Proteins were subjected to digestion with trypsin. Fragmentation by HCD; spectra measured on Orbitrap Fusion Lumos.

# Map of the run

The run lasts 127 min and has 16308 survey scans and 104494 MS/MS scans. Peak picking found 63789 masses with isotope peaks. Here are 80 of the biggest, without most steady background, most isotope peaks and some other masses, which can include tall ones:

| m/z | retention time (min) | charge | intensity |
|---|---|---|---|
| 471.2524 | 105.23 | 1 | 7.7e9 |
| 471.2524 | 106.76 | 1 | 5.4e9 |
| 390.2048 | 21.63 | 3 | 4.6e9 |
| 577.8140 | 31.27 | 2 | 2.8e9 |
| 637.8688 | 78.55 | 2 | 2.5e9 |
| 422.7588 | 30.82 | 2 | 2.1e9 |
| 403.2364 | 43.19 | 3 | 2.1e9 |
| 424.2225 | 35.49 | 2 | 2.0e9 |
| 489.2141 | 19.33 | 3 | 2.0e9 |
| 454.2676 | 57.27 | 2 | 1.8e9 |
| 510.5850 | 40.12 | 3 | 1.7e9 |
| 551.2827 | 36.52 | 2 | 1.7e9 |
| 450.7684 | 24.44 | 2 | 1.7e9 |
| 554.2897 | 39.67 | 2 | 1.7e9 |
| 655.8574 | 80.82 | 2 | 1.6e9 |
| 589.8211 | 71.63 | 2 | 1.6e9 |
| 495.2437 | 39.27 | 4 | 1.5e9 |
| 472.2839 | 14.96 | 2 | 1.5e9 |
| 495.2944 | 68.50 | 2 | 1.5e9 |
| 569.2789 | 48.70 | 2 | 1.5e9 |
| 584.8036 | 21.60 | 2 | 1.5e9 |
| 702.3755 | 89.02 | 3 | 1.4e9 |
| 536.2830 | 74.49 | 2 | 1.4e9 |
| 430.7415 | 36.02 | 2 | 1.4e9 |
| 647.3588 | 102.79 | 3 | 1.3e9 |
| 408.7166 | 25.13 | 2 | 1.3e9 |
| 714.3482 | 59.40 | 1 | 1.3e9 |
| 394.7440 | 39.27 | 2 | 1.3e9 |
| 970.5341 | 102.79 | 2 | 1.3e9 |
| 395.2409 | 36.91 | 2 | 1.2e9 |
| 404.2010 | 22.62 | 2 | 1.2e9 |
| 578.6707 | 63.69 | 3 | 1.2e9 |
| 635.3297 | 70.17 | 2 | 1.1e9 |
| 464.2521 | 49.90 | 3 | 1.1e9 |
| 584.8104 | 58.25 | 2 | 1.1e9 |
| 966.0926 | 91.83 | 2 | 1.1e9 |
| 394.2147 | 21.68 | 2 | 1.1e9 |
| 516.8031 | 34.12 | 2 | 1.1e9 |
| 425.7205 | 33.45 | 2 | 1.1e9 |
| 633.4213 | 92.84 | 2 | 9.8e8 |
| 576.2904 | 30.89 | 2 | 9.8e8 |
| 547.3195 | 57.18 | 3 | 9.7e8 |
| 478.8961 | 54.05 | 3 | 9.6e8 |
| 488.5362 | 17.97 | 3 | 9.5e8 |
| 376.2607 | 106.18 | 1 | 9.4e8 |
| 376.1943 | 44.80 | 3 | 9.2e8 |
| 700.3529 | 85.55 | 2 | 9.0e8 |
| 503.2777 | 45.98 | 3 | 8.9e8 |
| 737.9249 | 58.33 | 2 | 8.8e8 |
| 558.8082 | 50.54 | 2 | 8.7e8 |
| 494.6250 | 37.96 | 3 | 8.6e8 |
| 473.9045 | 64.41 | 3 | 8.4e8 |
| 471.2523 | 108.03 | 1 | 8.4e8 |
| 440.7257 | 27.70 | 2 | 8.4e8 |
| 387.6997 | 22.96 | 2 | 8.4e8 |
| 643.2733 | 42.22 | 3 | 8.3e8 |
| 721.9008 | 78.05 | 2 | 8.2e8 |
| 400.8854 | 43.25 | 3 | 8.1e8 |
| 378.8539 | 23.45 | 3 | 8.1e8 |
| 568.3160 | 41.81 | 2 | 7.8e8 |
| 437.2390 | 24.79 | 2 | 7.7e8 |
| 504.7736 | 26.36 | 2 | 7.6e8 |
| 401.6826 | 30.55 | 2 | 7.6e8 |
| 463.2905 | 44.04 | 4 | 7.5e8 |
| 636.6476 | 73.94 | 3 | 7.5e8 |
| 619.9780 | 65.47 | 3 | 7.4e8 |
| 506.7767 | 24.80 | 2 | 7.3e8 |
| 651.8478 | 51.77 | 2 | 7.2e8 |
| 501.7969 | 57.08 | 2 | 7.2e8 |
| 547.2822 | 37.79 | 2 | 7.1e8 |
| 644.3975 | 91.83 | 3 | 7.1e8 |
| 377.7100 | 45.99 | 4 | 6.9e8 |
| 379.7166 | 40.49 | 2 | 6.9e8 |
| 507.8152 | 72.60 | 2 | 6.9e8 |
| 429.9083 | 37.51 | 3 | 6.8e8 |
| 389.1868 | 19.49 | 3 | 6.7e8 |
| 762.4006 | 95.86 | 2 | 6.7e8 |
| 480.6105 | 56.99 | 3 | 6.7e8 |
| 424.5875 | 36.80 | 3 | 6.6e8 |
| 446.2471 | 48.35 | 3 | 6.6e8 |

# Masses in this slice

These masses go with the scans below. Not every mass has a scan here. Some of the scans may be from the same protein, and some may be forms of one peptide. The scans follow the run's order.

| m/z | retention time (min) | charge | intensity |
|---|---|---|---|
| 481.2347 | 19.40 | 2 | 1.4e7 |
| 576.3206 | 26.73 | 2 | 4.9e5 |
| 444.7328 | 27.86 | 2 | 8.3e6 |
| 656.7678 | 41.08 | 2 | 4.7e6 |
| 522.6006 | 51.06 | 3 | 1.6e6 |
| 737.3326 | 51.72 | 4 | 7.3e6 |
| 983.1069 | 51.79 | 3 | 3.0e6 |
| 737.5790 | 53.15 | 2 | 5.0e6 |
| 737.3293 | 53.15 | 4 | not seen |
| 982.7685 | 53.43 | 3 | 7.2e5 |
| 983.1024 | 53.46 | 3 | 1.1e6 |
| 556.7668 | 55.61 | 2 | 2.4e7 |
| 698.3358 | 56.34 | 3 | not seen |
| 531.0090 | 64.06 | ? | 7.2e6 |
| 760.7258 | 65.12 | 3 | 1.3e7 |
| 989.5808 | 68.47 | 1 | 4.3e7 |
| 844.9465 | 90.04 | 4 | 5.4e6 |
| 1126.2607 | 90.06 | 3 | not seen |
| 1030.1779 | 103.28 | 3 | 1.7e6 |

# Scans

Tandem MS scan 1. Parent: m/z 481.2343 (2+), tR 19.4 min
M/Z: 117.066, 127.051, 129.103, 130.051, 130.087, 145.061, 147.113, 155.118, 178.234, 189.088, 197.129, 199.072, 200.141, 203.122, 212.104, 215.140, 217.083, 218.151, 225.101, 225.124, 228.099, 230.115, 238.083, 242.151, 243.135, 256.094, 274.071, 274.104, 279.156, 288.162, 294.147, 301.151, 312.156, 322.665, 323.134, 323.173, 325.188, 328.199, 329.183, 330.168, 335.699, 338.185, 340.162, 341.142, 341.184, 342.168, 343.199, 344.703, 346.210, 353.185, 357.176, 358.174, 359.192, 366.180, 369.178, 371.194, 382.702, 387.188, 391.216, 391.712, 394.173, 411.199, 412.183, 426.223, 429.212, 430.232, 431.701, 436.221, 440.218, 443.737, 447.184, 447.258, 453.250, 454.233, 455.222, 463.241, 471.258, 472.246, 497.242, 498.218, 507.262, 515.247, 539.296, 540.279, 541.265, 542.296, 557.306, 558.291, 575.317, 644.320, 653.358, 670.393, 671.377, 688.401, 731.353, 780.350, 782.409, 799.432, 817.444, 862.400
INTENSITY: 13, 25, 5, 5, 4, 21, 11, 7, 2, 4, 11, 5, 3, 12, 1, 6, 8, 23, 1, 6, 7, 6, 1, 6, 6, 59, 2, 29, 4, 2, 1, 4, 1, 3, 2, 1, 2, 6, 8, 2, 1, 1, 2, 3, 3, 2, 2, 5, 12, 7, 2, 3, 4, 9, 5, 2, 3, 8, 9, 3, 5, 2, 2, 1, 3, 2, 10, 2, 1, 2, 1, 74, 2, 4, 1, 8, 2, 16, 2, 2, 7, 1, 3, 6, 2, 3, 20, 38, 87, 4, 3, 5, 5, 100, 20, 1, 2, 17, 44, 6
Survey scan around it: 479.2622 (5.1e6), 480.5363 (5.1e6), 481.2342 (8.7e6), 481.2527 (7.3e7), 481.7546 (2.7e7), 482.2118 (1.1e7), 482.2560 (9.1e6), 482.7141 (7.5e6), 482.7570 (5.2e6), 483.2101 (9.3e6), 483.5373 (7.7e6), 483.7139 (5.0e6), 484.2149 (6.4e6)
Interpretation: VMSHIC[Carbamidomethyl]SK
ID confidence: 0.90
Peak annotations: y1-H2O+ 129.103, y1-NH3+ 130.087, y1+ 147.113, a2+ 203.122, y5++ 322.665, y6-H2O++ 357.176, y6++ 366.180, y3+ 394.173, y7++ 431.701, y4+ 507.262, y5+ 644.320, y6+ 731.353, y7+ 862.400

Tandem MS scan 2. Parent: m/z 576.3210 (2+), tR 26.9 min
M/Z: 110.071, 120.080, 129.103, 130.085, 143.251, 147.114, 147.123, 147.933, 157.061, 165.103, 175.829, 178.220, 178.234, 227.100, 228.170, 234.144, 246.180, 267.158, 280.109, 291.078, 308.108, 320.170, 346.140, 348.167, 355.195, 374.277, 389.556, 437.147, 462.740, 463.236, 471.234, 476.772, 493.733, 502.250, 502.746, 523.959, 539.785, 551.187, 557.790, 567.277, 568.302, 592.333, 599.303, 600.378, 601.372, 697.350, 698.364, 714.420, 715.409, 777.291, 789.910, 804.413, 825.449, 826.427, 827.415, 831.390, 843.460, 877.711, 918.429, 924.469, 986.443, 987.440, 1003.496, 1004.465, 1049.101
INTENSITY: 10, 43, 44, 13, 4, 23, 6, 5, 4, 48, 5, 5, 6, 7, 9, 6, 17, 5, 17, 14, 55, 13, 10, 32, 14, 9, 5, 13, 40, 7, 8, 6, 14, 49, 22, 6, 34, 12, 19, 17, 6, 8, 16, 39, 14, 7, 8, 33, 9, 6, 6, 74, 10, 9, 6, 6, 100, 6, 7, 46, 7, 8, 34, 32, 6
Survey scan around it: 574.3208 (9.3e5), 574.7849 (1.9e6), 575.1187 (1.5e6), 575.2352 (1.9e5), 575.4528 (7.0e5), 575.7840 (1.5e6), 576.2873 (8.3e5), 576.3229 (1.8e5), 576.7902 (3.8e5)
Interpretation: VKPEVPPEEK
ID confidence: 0.99
Peak annotations: y1-H2O+ 129.103, y1-NH3+ 130.085, y1+ 147.114, b2+ 228.170, y8++ 462.740, y4+ 502.250, y5+ 599.303, y6+ 698.364, y7+ 827.415, y8+ 924.469

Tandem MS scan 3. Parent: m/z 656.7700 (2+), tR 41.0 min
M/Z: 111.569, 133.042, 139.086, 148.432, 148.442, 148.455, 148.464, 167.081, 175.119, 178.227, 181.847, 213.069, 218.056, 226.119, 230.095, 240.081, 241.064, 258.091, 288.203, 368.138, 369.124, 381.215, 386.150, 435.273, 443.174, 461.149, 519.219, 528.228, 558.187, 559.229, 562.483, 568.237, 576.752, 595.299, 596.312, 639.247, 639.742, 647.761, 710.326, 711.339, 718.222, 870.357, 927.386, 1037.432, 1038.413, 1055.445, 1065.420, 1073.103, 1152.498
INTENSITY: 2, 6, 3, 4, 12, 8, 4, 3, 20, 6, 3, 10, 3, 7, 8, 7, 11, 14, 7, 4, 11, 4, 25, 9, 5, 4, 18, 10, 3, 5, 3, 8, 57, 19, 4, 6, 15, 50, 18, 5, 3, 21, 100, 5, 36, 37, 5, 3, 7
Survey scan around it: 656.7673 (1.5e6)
Interpretation: C[Carbamidomethyl]PQGC[Carbamidomethyl]DC[Carbamidomethyl]FIR
ID confidence: 0.99
Peak annotations: a1+ 133.042, y1+ 175.119, int PQ 226.119, a2+ 230.095, b2-H2O+ 240.081, b2+ 258.091, y2+ 288.203, b3-H2O+ 368.138, b3-NH3+ 369.124, b3+ 386.150, y3+ 435.273, b4+ 443.174, int QGC[Carbamidomethyl]D 461.149, y8-H2O++ 519.219, y8++ 528.228, y9-NH3++ 568.237, y9++ 576.752, y4+ 595.299, prec-H2O++ 647.761, y5+ 710.326, b6+ 718.222, y6+ 870.357, y7+ 927.386, y8-H2O+ 1037.432, y8-NH3+ 1038.413, y8+ 1055.445, y9+ 1152.498

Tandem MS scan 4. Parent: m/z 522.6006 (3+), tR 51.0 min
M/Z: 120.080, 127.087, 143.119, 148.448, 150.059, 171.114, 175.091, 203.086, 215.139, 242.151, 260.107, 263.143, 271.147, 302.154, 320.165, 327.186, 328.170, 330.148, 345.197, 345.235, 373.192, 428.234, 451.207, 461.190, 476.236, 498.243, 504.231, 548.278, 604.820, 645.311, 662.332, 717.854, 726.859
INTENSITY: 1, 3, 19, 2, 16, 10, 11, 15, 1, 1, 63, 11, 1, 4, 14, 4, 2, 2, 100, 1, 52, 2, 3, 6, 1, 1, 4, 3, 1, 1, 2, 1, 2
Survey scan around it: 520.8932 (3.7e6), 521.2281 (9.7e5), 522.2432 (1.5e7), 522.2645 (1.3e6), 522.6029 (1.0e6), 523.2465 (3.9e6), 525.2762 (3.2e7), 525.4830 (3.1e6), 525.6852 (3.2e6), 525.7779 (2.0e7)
Interpretation: IEDLPDHIEVNSGK
ID confidence: 0.90
Source protein: Angiopoietin-1 receptor (Tek, Q02858)
Peak annotations: a2+ 215.139, y10++ 548.278, y11++ 604.820, y12++ 662.332, y13-H2O++ 717.854, y13++ 726.859

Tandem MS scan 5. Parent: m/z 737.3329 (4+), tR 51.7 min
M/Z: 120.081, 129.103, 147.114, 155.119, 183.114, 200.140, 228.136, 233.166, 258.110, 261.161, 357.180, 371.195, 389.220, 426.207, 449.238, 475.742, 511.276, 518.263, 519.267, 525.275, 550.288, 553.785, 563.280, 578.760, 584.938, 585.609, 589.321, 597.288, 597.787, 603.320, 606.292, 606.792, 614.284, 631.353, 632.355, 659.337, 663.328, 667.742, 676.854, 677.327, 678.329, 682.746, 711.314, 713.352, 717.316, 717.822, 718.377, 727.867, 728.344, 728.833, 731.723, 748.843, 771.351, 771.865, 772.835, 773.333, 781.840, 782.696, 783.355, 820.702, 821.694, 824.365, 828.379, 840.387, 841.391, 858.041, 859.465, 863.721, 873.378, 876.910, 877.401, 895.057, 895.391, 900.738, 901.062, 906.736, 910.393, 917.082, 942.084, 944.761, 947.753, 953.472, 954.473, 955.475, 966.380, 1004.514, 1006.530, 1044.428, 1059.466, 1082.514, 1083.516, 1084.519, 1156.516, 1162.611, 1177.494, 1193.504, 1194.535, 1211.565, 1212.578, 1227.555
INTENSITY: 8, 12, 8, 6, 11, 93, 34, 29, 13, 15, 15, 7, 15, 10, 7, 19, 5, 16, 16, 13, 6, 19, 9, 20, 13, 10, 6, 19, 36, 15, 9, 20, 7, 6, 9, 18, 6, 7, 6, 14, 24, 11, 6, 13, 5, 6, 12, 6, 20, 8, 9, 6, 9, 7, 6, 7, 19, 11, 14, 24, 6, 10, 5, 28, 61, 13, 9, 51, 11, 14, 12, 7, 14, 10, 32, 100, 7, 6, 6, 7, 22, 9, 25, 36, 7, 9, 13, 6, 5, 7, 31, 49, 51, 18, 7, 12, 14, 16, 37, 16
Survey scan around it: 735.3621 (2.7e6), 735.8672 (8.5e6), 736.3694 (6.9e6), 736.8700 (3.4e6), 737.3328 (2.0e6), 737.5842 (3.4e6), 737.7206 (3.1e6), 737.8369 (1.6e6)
Interpretation: NLEENYC[Carbamidomethyl]RNPNGEKAPWC[Carbamidomethyl]YTTNSK as its M+1 isotope
ID confidence: 0.98
Peak annotations: y1-H2O+ 129.103, y1+ 147.114, a2+ 200.140, b2+ 228.136, b3+ 357.180, y4+ 449.238, y5+ 550.288, y9++ 578.760, y15+++ 584.938, y10++ 614.284, y11++ 678.329, y6+ 713.352, y18+++ 728.344, y13++ 771.351, y19+++ 782.696, y20+++ 820.702, y14++ 828.379, y21+++ 863.721, y7+ 873.378, y15++ 876.910, b15++ 895.391, y22+++ 906.736, y8+ 1059.466, y9+ 1156.516, b9+ 1193.504, y10+ 1227.555

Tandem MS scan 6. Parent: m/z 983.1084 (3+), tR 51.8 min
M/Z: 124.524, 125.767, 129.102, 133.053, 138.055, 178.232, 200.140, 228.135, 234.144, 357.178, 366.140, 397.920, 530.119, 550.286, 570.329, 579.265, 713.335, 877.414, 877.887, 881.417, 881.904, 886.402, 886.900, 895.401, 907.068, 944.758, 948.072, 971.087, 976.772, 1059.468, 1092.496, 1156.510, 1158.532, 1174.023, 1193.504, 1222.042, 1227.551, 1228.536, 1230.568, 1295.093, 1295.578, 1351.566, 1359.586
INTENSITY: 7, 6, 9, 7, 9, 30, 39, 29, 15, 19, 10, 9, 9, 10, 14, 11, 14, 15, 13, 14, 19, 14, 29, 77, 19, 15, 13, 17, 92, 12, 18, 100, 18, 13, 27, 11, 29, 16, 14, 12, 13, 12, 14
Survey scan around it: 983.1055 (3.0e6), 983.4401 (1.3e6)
Interpretation: NLEENYC[Carbamidomethyl]RNPNGEKAPWC[Carbamidomethyl]YTTNSK as its M+2 isotope
ID confidence: 0.90
Peak annotations: y1-H2O+ 129.102, a2+ 200.140, b2+ 228.135, y2+ 234.144, b3+ 357.178, y5+ 550.286, b15-H2O++ 886.402, b15-NH3++ 886.900, b15++ 895.401, prec-NH3+++ 976.772, y8+ 1059.468, y9+ 1156.510, b9+ 1193.504, y20-NH3++ 1222.042, y10+ 1227.551, y22++ 1359.586

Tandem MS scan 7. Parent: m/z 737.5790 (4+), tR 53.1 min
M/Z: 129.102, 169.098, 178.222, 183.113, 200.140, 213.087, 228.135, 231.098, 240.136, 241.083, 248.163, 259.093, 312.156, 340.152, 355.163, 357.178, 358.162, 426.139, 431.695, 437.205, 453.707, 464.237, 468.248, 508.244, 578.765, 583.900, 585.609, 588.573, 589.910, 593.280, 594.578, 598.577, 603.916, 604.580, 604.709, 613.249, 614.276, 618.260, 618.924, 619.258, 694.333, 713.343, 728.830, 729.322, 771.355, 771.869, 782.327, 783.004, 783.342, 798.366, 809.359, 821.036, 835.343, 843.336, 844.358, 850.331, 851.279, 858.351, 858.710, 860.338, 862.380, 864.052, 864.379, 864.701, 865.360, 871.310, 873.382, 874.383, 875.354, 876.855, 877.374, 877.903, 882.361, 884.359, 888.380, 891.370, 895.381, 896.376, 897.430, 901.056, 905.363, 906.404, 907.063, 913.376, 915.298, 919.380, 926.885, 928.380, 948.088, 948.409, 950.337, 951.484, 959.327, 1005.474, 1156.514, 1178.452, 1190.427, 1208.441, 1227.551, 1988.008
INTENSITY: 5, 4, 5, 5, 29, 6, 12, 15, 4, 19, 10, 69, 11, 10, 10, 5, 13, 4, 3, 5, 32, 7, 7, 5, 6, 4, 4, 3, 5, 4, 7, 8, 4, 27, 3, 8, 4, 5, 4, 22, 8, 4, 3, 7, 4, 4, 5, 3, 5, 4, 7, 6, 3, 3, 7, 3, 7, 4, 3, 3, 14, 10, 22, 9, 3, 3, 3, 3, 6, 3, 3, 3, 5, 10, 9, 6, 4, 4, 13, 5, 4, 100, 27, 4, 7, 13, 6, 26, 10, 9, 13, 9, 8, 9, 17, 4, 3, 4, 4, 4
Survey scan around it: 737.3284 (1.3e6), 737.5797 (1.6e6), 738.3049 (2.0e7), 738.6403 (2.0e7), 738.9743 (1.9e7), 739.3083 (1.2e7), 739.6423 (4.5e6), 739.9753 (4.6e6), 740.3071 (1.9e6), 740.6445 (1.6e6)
Interpretation: NLEENYC[Carbamidomethyl]RNPN[Deamidated]GEKAPWC[Carbamidomethyl]YTTNSK as its M+1 isotope
ID confidence: 0.65
Lower-ranked matches: NLEEN[Deamidated]YC[Carbamidomethyl]RNPNGEKAPWC[Carbamidomethyl]YTTNSK as its M+1 isotope, probability 0.10; NLEENYC[Carbamidomethyl]RN[Deamidated]PNGEKAPWC[Carbamidomethyl]YTTNSK as its M+1 isotope, probability 0.10
Peak annotations, assuming the first: y1-H2O+ 129.102, a2+ 200.140, b2+ 228.135, b3-NH3+ 340.152, b3+ 357.178, y9++ 578.765, y10++ 614.276, y6+ 713.343, y13++ 771.355, y19+++ 783.004, y19+++ 13C 783.342, y20+++ 821.036, y21+++ 864.052, y21+++ 13C 864.379, y7+ 873.382, y7+ 13C 874.383, b7-H2O+ 905.363, y22+++ 907.063, y9+ 1156.514, y10+ 1227.551

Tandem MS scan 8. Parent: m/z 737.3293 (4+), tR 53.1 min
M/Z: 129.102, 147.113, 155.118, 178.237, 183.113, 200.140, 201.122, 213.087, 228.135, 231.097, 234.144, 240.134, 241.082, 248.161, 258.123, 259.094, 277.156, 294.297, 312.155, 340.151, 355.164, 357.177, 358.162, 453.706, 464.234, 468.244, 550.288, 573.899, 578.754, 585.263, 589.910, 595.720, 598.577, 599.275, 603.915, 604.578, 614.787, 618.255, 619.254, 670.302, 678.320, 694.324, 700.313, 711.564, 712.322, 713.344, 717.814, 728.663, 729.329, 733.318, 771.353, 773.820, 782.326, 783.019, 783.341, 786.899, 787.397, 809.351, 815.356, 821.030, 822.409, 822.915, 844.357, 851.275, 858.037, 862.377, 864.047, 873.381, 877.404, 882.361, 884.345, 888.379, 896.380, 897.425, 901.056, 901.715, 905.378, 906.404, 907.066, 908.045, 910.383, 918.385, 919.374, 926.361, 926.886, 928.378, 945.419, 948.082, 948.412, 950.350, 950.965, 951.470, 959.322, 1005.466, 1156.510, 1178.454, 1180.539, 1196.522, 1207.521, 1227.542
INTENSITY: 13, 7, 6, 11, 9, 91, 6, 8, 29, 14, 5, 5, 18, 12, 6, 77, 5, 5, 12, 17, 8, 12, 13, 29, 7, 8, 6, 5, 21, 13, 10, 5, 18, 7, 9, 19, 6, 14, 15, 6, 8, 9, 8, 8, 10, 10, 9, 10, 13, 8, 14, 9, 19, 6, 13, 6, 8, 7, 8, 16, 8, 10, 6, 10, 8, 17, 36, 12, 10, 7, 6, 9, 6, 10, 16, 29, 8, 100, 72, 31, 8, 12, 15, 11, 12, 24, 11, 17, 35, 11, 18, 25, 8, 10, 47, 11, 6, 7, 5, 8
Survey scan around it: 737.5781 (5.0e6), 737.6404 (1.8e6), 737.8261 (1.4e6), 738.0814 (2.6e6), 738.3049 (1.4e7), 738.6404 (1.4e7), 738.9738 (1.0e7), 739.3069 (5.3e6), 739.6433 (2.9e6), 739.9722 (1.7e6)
Interpretation: NLEENYC[Carbamidomethyl]RNPN[Deamidated]GEKAPWC[Carbamidomethyl]YTTNSK
ID confidence: 0.85
Lower-ranked matches: something unlisted, probability 0.15
Peak annotations: y1-H2O+ 129.102, y1+ 147.113, a2+ 200.140, b2+ 228.135, y2+ 234.144, b3-NH3+ 340.151, b3+ 357.177, y5+ 550.288, y9++ 578.754, y15+++ 585.263, y11++ 678.320, y6+ 713.344, y18+++ 728.663, y13++ 771.353, y19+++ 783.019, y20+++ 821.030, y21+++ 864.047, y7+ 873.381, y15++ 877.404, y22+++ 907.066, y9+ 1156.510, y10+ 1227.542

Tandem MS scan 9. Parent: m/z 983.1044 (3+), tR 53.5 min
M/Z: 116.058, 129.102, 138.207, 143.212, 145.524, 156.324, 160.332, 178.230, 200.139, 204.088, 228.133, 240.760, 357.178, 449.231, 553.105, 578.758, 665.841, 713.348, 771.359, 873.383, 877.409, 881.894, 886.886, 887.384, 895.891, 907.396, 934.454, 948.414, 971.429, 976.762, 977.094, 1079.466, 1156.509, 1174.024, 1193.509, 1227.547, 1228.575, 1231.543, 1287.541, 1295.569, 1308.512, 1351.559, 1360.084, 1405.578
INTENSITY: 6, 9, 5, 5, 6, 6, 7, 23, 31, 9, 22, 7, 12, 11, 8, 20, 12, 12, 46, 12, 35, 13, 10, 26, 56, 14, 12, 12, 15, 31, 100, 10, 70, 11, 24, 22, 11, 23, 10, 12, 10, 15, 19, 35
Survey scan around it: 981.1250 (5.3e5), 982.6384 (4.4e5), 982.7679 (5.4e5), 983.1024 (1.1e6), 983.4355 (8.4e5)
Interpretation: NLEENYC[Carbamidomethyl]RNPN[Deamidated]GEKAPWC[Carbamidomethyl]YTTNSK as its M+1 isotope
ID confidence: 0.90
Peak annotations: y1-H2O+ 129.102, a2+ 200.139, b2+ 228.133, b3+ 357.178, y4+ 449.231, y9++ 578.758, y6+ 713.348, y13++ 771.359, y7+ 873.383, y15++ 877.409, b15-H2O++ 886.886, b15-NH3++ 887.384, b15++ 895.891, prec-H2O+++ 976.762, prec-NH3+++ 977.094, b8+ 1079.466, y9+ 1156.509, y19++ 1174.024, b9+ 1193.509, y10+ 1227.547, y21++ 1295.569, y22-NH3++ 1351.559, y22++ 1360.084, b11+ 1405.578

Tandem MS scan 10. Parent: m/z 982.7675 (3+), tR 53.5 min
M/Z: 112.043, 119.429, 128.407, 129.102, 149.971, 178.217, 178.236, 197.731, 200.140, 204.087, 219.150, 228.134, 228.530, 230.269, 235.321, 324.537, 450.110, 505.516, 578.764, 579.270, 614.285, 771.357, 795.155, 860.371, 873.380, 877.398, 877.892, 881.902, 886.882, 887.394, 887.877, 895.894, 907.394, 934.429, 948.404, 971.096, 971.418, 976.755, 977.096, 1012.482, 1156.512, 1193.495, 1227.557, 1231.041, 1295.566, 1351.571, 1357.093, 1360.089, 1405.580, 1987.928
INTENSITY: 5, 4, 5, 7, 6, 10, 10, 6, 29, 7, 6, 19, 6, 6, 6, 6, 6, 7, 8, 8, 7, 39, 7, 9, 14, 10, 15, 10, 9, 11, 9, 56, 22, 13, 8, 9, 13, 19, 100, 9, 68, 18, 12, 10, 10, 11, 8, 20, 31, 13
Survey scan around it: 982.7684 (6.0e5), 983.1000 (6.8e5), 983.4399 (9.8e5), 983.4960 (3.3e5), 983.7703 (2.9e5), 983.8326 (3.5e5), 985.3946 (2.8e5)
Same neutral mass as scan 8, at another charge and at about the same time. The peaks in common include scan 8's b2+, y7+, y9+, y9++, y10+, y13++ and y15++.
Interpretation: NLEENYC[Carbamidomethyl]RNPN[Deamidated]GEKAPWC[Carbamidomethyl]YTTNSK
ID confidence: 0.90
Peak annotations: y1-H2O+ 129.102, a2+ 200.140, b2+ 228.134, y9++ 578.764, y9++ 13C 579.270, y10++ 614.285, y13++ 771.357, b14++ 860.371, y7+ 873.380, y15++ 877.398, y15++ 13C 877.892, b15-H2O++ 886.882, b15-NH3++ 887.394, b15++ 895.894, y16++ 934.429, prec-H2O+++ 976.755, prec-NH3+++ 977.096, y17++ 1012.482, y9+ 1156.512, b9+ 1193.495, y10+ 1227.557, y20++ 1231.041, y21++ 1295.566, y22-NH3++ 1351.571, b22++ 1357.093, y22++ 1360.089, b11+ 1405.580

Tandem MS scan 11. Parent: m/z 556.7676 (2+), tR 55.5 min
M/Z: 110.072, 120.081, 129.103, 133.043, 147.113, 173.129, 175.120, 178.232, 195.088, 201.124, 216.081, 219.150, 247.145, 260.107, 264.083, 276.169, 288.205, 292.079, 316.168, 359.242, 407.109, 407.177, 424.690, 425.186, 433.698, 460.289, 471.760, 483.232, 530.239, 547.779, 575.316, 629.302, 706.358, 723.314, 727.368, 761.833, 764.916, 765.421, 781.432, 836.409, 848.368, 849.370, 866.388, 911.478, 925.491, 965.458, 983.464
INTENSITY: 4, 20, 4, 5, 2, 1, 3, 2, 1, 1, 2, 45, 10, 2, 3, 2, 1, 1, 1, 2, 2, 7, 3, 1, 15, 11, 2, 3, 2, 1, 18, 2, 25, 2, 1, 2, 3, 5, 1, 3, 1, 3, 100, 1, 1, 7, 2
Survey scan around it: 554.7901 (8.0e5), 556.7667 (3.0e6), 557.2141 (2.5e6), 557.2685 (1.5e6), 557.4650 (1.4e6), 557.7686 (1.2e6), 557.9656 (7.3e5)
Interpretation: FVC[Carbamidomethyl]MDTALR
ID confidence: 0.99
Peak annotations: imm. F 120.081, imm. C(cam) 133.043, y1+ 175.120, a2+ 219.150, b2+ 247.145, int VC[Carbamidomethyl] 260.107, int C[Carbamidomethyl]M-CO 264.083, y2+ 288.205, int C[Carbamidomethyl]M 292.079, y3+ 359.242, int C[Carbamidomethyl]MD 407.109, b3+ 407.177, y7-H2O++ 424.690, y7-NH3++ 425.186, y7++ 433.698, y4+ 460.289, y8++ 483.232, y5+ 575.316, y6+ 706.358, y7-NH3+ 849.370, y7+ 866.388, y8+ 965.458

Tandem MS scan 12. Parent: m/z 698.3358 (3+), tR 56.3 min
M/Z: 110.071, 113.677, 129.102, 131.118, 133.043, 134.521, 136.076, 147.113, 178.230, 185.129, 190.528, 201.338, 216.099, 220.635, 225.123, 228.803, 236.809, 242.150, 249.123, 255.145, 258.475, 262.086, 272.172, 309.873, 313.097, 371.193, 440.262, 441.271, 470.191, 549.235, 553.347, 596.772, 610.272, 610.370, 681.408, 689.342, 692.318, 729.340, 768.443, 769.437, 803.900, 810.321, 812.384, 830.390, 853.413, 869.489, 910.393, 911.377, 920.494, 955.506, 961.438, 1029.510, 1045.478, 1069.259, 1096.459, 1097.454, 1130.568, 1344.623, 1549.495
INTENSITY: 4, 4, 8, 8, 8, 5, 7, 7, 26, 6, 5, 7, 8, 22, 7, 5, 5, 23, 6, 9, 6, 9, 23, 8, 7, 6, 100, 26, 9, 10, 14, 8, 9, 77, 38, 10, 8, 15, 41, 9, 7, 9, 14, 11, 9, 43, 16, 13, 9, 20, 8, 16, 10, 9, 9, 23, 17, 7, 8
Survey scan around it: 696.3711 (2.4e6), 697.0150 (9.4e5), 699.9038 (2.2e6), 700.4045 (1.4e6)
Interpretation: LQEGDSVTMTC[Carbamidomethyl]TSAGLPAPR as its M+2 isotope
ID confidence: 0.99
Peak annotations: imm. C(cam) 133.043, int SAG 216.099, y4++ 220.635, b2-NH3+ 225.123, b2+ 242.150, y2-NH3+ 255.145, int TC[Carbamidomethyl] 262.086, y2+ 272.172, b3+ 371.193, y4+ 440.262, y5+ 553.347, y6+ 610.370, y7+ 681.408, b7+ 729.340, y8+ 768.443, b8-H2O+ 812.384, b8+ 830.390, y9+ 869.489, b9+ 961.438, y10+ 1029.510, y11+ 1130.568

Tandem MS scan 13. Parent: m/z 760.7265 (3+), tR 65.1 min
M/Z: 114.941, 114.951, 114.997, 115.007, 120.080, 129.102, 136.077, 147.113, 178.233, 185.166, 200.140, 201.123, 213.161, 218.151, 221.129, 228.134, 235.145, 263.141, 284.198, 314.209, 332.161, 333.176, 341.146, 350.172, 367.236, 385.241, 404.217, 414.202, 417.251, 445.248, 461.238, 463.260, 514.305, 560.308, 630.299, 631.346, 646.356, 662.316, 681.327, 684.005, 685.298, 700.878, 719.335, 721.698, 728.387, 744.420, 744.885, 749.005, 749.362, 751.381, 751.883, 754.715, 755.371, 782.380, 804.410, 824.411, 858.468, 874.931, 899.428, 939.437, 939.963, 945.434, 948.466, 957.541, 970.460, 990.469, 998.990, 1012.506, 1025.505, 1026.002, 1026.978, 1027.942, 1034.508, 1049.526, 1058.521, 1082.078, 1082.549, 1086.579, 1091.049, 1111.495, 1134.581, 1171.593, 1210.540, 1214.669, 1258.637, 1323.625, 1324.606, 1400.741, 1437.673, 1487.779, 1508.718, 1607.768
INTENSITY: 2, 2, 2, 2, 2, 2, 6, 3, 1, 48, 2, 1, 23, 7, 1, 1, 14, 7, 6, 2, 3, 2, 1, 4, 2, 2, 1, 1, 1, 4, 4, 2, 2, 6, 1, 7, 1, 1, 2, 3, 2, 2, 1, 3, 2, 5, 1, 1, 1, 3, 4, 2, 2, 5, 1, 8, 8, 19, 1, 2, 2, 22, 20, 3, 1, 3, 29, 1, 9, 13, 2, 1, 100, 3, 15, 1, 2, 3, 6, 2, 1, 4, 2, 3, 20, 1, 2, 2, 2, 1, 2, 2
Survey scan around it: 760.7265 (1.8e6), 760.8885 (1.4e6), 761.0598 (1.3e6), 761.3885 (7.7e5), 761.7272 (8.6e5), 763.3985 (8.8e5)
Interpretation: VIATFTC[Carbamidomethyl]SGEKEVNLAVQDAK
ID confidence: 0.99
Peak annotations: imm. F 120.080, y1-H2O+ 129.102, y1+ 147.113, a2+ 185.166, y2-H2O+ 200.140, y2-NH3+ 201.123, b2+ 213.161, y2+ 218.151, int NL 228.134, b3+ 284.198, y3+ 333.176, b4-H2O+ 367.236, b4+ 385.241, int AVQD 414.202, y4+ 461.238, b5-H2O+ 514.305, y5+ 560.308, y6+ 631.346, b12++ 662.316, y13++ 700.878, y7+ 744.420, prec-H2O+++ 754.715, y15++ 824.411, y8+ 858.468, y16++ 874.931, y17-NH3++ 939.963, y17++ 948.466, y9+ 957.541, y18-NH3++ 990.469, y18++ 998.990, y19-H2O++ 1025.505, y19-NH3++ 1026.002, y19++ 1034.508, b20-H2O++ 1058.521, y20-NH3++ 1082.549, y10+ 1086.579, y20++ 1091.049, y11+ 1214.669, b12+ 1323.625, y13+ 1400.741, y14+ 1487.779
Likely interfering peptide: YVSLIYTNYEAGK, 2+, precursor 760.89. Ions: b2+ 263.141, b3+ 350.172, y4+ 404.217, b4+ 463.260, y6+ 681.327, y8+ 945.434, y11+ 1258.637

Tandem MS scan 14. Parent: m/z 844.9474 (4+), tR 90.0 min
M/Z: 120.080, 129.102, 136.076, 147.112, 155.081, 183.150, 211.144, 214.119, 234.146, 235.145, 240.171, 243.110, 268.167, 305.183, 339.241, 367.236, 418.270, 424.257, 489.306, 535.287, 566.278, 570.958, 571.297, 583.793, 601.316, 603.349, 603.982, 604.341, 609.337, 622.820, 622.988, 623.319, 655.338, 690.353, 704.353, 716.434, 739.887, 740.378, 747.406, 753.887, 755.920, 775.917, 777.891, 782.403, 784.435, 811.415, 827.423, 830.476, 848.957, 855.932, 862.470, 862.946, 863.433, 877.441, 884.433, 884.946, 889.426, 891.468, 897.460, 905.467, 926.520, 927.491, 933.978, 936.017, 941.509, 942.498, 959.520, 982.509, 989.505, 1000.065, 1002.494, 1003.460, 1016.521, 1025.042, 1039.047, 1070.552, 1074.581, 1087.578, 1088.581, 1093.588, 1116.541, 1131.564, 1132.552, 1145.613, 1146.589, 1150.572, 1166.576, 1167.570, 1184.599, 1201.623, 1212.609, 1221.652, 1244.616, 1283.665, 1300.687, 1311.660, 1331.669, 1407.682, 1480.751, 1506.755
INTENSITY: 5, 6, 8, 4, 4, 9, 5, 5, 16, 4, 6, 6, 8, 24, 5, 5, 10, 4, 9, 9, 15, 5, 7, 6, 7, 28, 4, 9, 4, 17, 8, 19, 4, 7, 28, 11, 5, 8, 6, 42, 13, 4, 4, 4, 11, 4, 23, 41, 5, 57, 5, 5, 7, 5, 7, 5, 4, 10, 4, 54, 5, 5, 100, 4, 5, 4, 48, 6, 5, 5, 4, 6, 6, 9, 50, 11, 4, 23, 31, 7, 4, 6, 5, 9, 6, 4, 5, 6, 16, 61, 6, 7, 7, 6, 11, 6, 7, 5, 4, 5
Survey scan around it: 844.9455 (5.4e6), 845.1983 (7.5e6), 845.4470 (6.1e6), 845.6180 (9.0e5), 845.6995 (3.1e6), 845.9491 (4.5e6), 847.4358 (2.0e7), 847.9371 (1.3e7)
Interpretation: KNPREDYLDIYVFGVGPLVNQENINALASK
ID confidence: 0.99
Peak annotations: imm. F 120.080, y1-H2O+ 129.102, imm. Y 136.076, y1+ 147.112, int GP 155.081, int PL-CO 183.150, int PL 211.144, int VN 214.119, y2+ 234.146, int NQ 243.110, int GPL 268.167, y3+ 305.183, int VGPL 367.236, y4+ 418.270, int PLVN 424.257, y5+ 489.306, y10-H2O++ 535.287, b9++ 566.278, b14+++ 570.958, b14+++ 13C 571.297, y11++ 601.316, y6+ 603.349, b15+++ 603.982, b10++ 622.820, b16+++ 622.988, b16+++ 13C 623.319, b17+++ 655.338, b11++ 704.353, y7+ 716.434, b6+ 740.378, y14-NH3++ 747.406, b12++ 753.887, y14++ 755.920, y15-NH3++ 775.917, y15++ 784.435, b13++ 827.423, y8+ 830.476, b14++ 855.932, y17++ 862.470, b15++ 905.467, y18-NH3++ 927.491, b16++ 933.978, y18++ 936.017, y9-H2O+ 941.509, y9-NH3+ 942.498, y9+ 959.520, b17++ 982.509, b8+ 1016.521, b18++ 1039.047, y10-NH3+ 1070.552, y10+ 1087.578, b19++ 1088.581, b20++ 1145.613, y11-NH3+ 1184.599, y11+ 1201.623, y12-NH3+ 1283.665, y12+ 1300.687, b12+ 1506.755

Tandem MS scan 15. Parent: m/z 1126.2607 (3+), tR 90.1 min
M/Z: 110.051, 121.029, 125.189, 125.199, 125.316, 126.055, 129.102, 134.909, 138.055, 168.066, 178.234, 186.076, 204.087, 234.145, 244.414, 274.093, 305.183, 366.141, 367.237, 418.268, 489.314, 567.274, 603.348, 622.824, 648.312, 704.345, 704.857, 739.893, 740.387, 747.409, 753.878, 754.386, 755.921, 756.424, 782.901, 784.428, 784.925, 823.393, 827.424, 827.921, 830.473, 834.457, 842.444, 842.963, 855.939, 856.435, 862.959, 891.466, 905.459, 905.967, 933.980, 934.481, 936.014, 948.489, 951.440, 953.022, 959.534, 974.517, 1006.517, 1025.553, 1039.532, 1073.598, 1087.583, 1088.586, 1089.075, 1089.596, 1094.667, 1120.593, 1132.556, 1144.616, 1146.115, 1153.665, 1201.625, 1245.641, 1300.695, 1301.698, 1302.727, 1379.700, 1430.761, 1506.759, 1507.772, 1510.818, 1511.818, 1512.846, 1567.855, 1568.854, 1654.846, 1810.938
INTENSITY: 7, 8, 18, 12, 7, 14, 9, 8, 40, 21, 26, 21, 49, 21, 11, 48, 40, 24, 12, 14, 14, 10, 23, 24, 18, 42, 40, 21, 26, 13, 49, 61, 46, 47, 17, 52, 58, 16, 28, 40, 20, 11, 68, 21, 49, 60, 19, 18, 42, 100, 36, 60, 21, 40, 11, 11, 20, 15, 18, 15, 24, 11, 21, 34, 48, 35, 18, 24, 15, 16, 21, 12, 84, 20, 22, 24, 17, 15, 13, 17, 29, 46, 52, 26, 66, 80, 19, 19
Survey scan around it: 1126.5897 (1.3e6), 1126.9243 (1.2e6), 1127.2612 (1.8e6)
The same neutral mass as scan 14, in a different charge state and at about the same time. Shared peaks include that scan's y8+, y9+, y10+, y11+, y12+, y14++, y15++ and y18++.
Interpretation: KNPREDYLDIYVFGVGPLVNQENINALASK
ID confidence: 0.99
Peak annotations: y1-H2O+ 129.102, y2+ 234.145, y3+ 305.183, int VGPL 367.237, y4+ 418.268, y5+ 489.314, y6+ 603.348, b10++ 622.824, b11++ 704.345, b6+ 740.387, y14-NH3++ 747.409, b12++ 753.878, b12++ 13C 754.386, y14++ 755.921, y14++ 13C 756.424, y15++ 784.428, y15++ 13C 784.925, b13++ 827.424, b13++ 13C 827.921, y8+ 830.473, b14++ 855.939, b14++ 13C 856.435, b15++ 905.459, b16++ 933.980, b16++ 13C 934.481, y18++ 936.014, y9+ 959.534, y10+ 1087.583, b19++ 1088.586, prec-NH3+++ 1120.593, y11+ 1201.625, y12+ 1300.695, y12+ 13C 1301.698, b12+ 1506.759, b12+ 13C 1507.772, y14+ 1510.818, y14+ 13C 1511.818, y15+ 1567.855, y15+ 13C 1568.854

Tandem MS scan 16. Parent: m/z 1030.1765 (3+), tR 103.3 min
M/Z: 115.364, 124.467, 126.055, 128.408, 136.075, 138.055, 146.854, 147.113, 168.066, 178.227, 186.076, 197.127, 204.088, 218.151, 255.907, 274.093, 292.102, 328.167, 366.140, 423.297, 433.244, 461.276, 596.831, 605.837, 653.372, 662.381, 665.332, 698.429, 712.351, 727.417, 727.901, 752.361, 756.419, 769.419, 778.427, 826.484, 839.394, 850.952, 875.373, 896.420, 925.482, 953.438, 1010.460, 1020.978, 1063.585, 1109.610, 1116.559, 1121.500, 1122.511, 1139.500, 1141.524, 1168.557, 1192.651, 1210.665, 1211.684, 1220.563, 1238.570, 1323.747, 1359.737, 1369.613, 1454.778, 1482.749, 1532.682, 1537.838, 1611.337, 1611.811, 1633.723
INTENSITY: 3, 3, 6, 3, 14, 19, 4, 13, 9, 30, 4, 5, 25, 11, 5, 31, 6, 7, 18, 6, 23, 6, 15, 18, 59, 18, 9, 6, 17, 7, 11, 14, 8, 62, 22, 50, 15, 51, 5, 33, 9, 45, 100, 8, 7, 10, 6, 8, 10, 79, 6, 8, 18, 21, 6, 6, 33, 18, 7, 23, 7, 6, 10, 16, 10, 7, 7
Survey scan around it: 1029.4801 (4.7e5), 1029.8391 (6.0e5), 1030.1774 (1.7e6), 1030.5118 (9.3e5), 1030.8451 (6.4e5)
Interpretation: VPLIGFAGAPWTLMTYMVEGGGSSTMSQAK as its M+1 isotope
ID confidence: 0.98
Peak annotations: imm. Y 136.075, y1+ 147.113, b2+ 197.127, y2+ 218.151, b4+ 423.297, y4+ 433.244, y6+ 665.332, b7+ 698.429, y7+ 752.361, b9+ 826.484, y8+ 839.394, y9+ 896.420, y10+ 953.438, y11+ 1010.460, b11+ 1109.610, y12-H2O+ 1121.500, y21-H2O++ 1122.511, y12+ 1139.500, b12-H2O+ 1192.651, b12+ 1210.665, y13-H2O+ 1220.563, y13+ 1238.570, b13+ 1323.747, y14+ 1369.613, b14+ 1454.778, y15+ 1532.682, b15-H2O+ 1537.838, y16+ 1633.723

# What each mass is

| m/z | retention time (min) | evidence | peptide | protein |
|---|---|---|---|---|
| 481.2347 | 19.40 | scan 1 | VMSHIC[Carbamidomethyl]SK | - |
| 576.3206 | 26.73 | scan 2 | VKPEVPPEEK | - |
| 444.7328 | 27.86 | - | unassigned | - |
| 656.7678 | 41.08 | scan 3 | C[Carbamidomethyl]PQGC[Carbamidomethyl]DC[Carbamidomethyl]FIR | - |
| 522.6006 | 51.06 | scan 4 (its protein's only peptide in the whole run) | IEDLPDHIEVNSGK | Tek (rests on one peptide) |
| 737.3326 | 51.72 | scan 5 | NLEENYC[Carbamidomethyl]RNPNGEKAPWC[Carbamidomethyl]YTTNSK as its M+1 isotope | - |
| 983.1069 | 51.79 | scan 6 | NLEENYC[Carbamidomethyl]RNPNGEKAPWC[Carbamidomethyl]YTTNSK as its M+2 isotope | - |
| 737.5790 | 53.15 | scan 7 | NLEENYC[Carbamidomethyl]RNPN[Deamidated]GEKAPWC[Carbamidomethyl]YTTNSK as its M+1 isotope (uncertain) | - |
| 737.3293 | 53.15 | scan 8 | NLEENYC[Carbamidomethyl]RNPN[Deamidated]GEKAPWC[Carbamidomethyl]YTTNSK | - |
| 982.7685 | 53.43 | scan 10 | NLEENYC[Carbamidomethyl]RNPN[Deamidated]GEKAPWC[Carbamidomethyl]YTTNSK | - |
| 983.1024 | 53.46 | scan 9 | NLEENYC[Carbamidomethyl]RNPN[Deamidated]GEKAPWC[Carbamidomethyl]YTTNSK as its M+1 isotope | - |
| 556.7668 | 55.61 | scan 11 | FVC[Carbamidomethyl]MDTALR | - |
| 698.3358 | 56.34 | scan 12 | LQEGDSVTMTC[Carbamidomethyl]TSAGLPAPR as its M+2 isotope | - |
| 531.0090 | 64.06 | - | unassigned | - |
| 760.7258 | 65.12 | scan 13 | VIATFTC[Carbamidomethyl]SGEKEVNLAVQDAK | - |
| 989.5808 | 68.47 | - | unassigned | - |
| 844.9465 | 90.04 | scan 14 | KNPREDYLDIYVFGVGPLVNQENINALASK | - |
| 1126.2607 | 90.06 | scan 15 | KNPREDYLDIYVFGVGPLVNQENINALASK | - |
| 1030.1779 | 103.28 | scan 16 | VPLIGFAGAPWTLMTYMVEGGGSSTMSQAK as its M+1 isotope | - |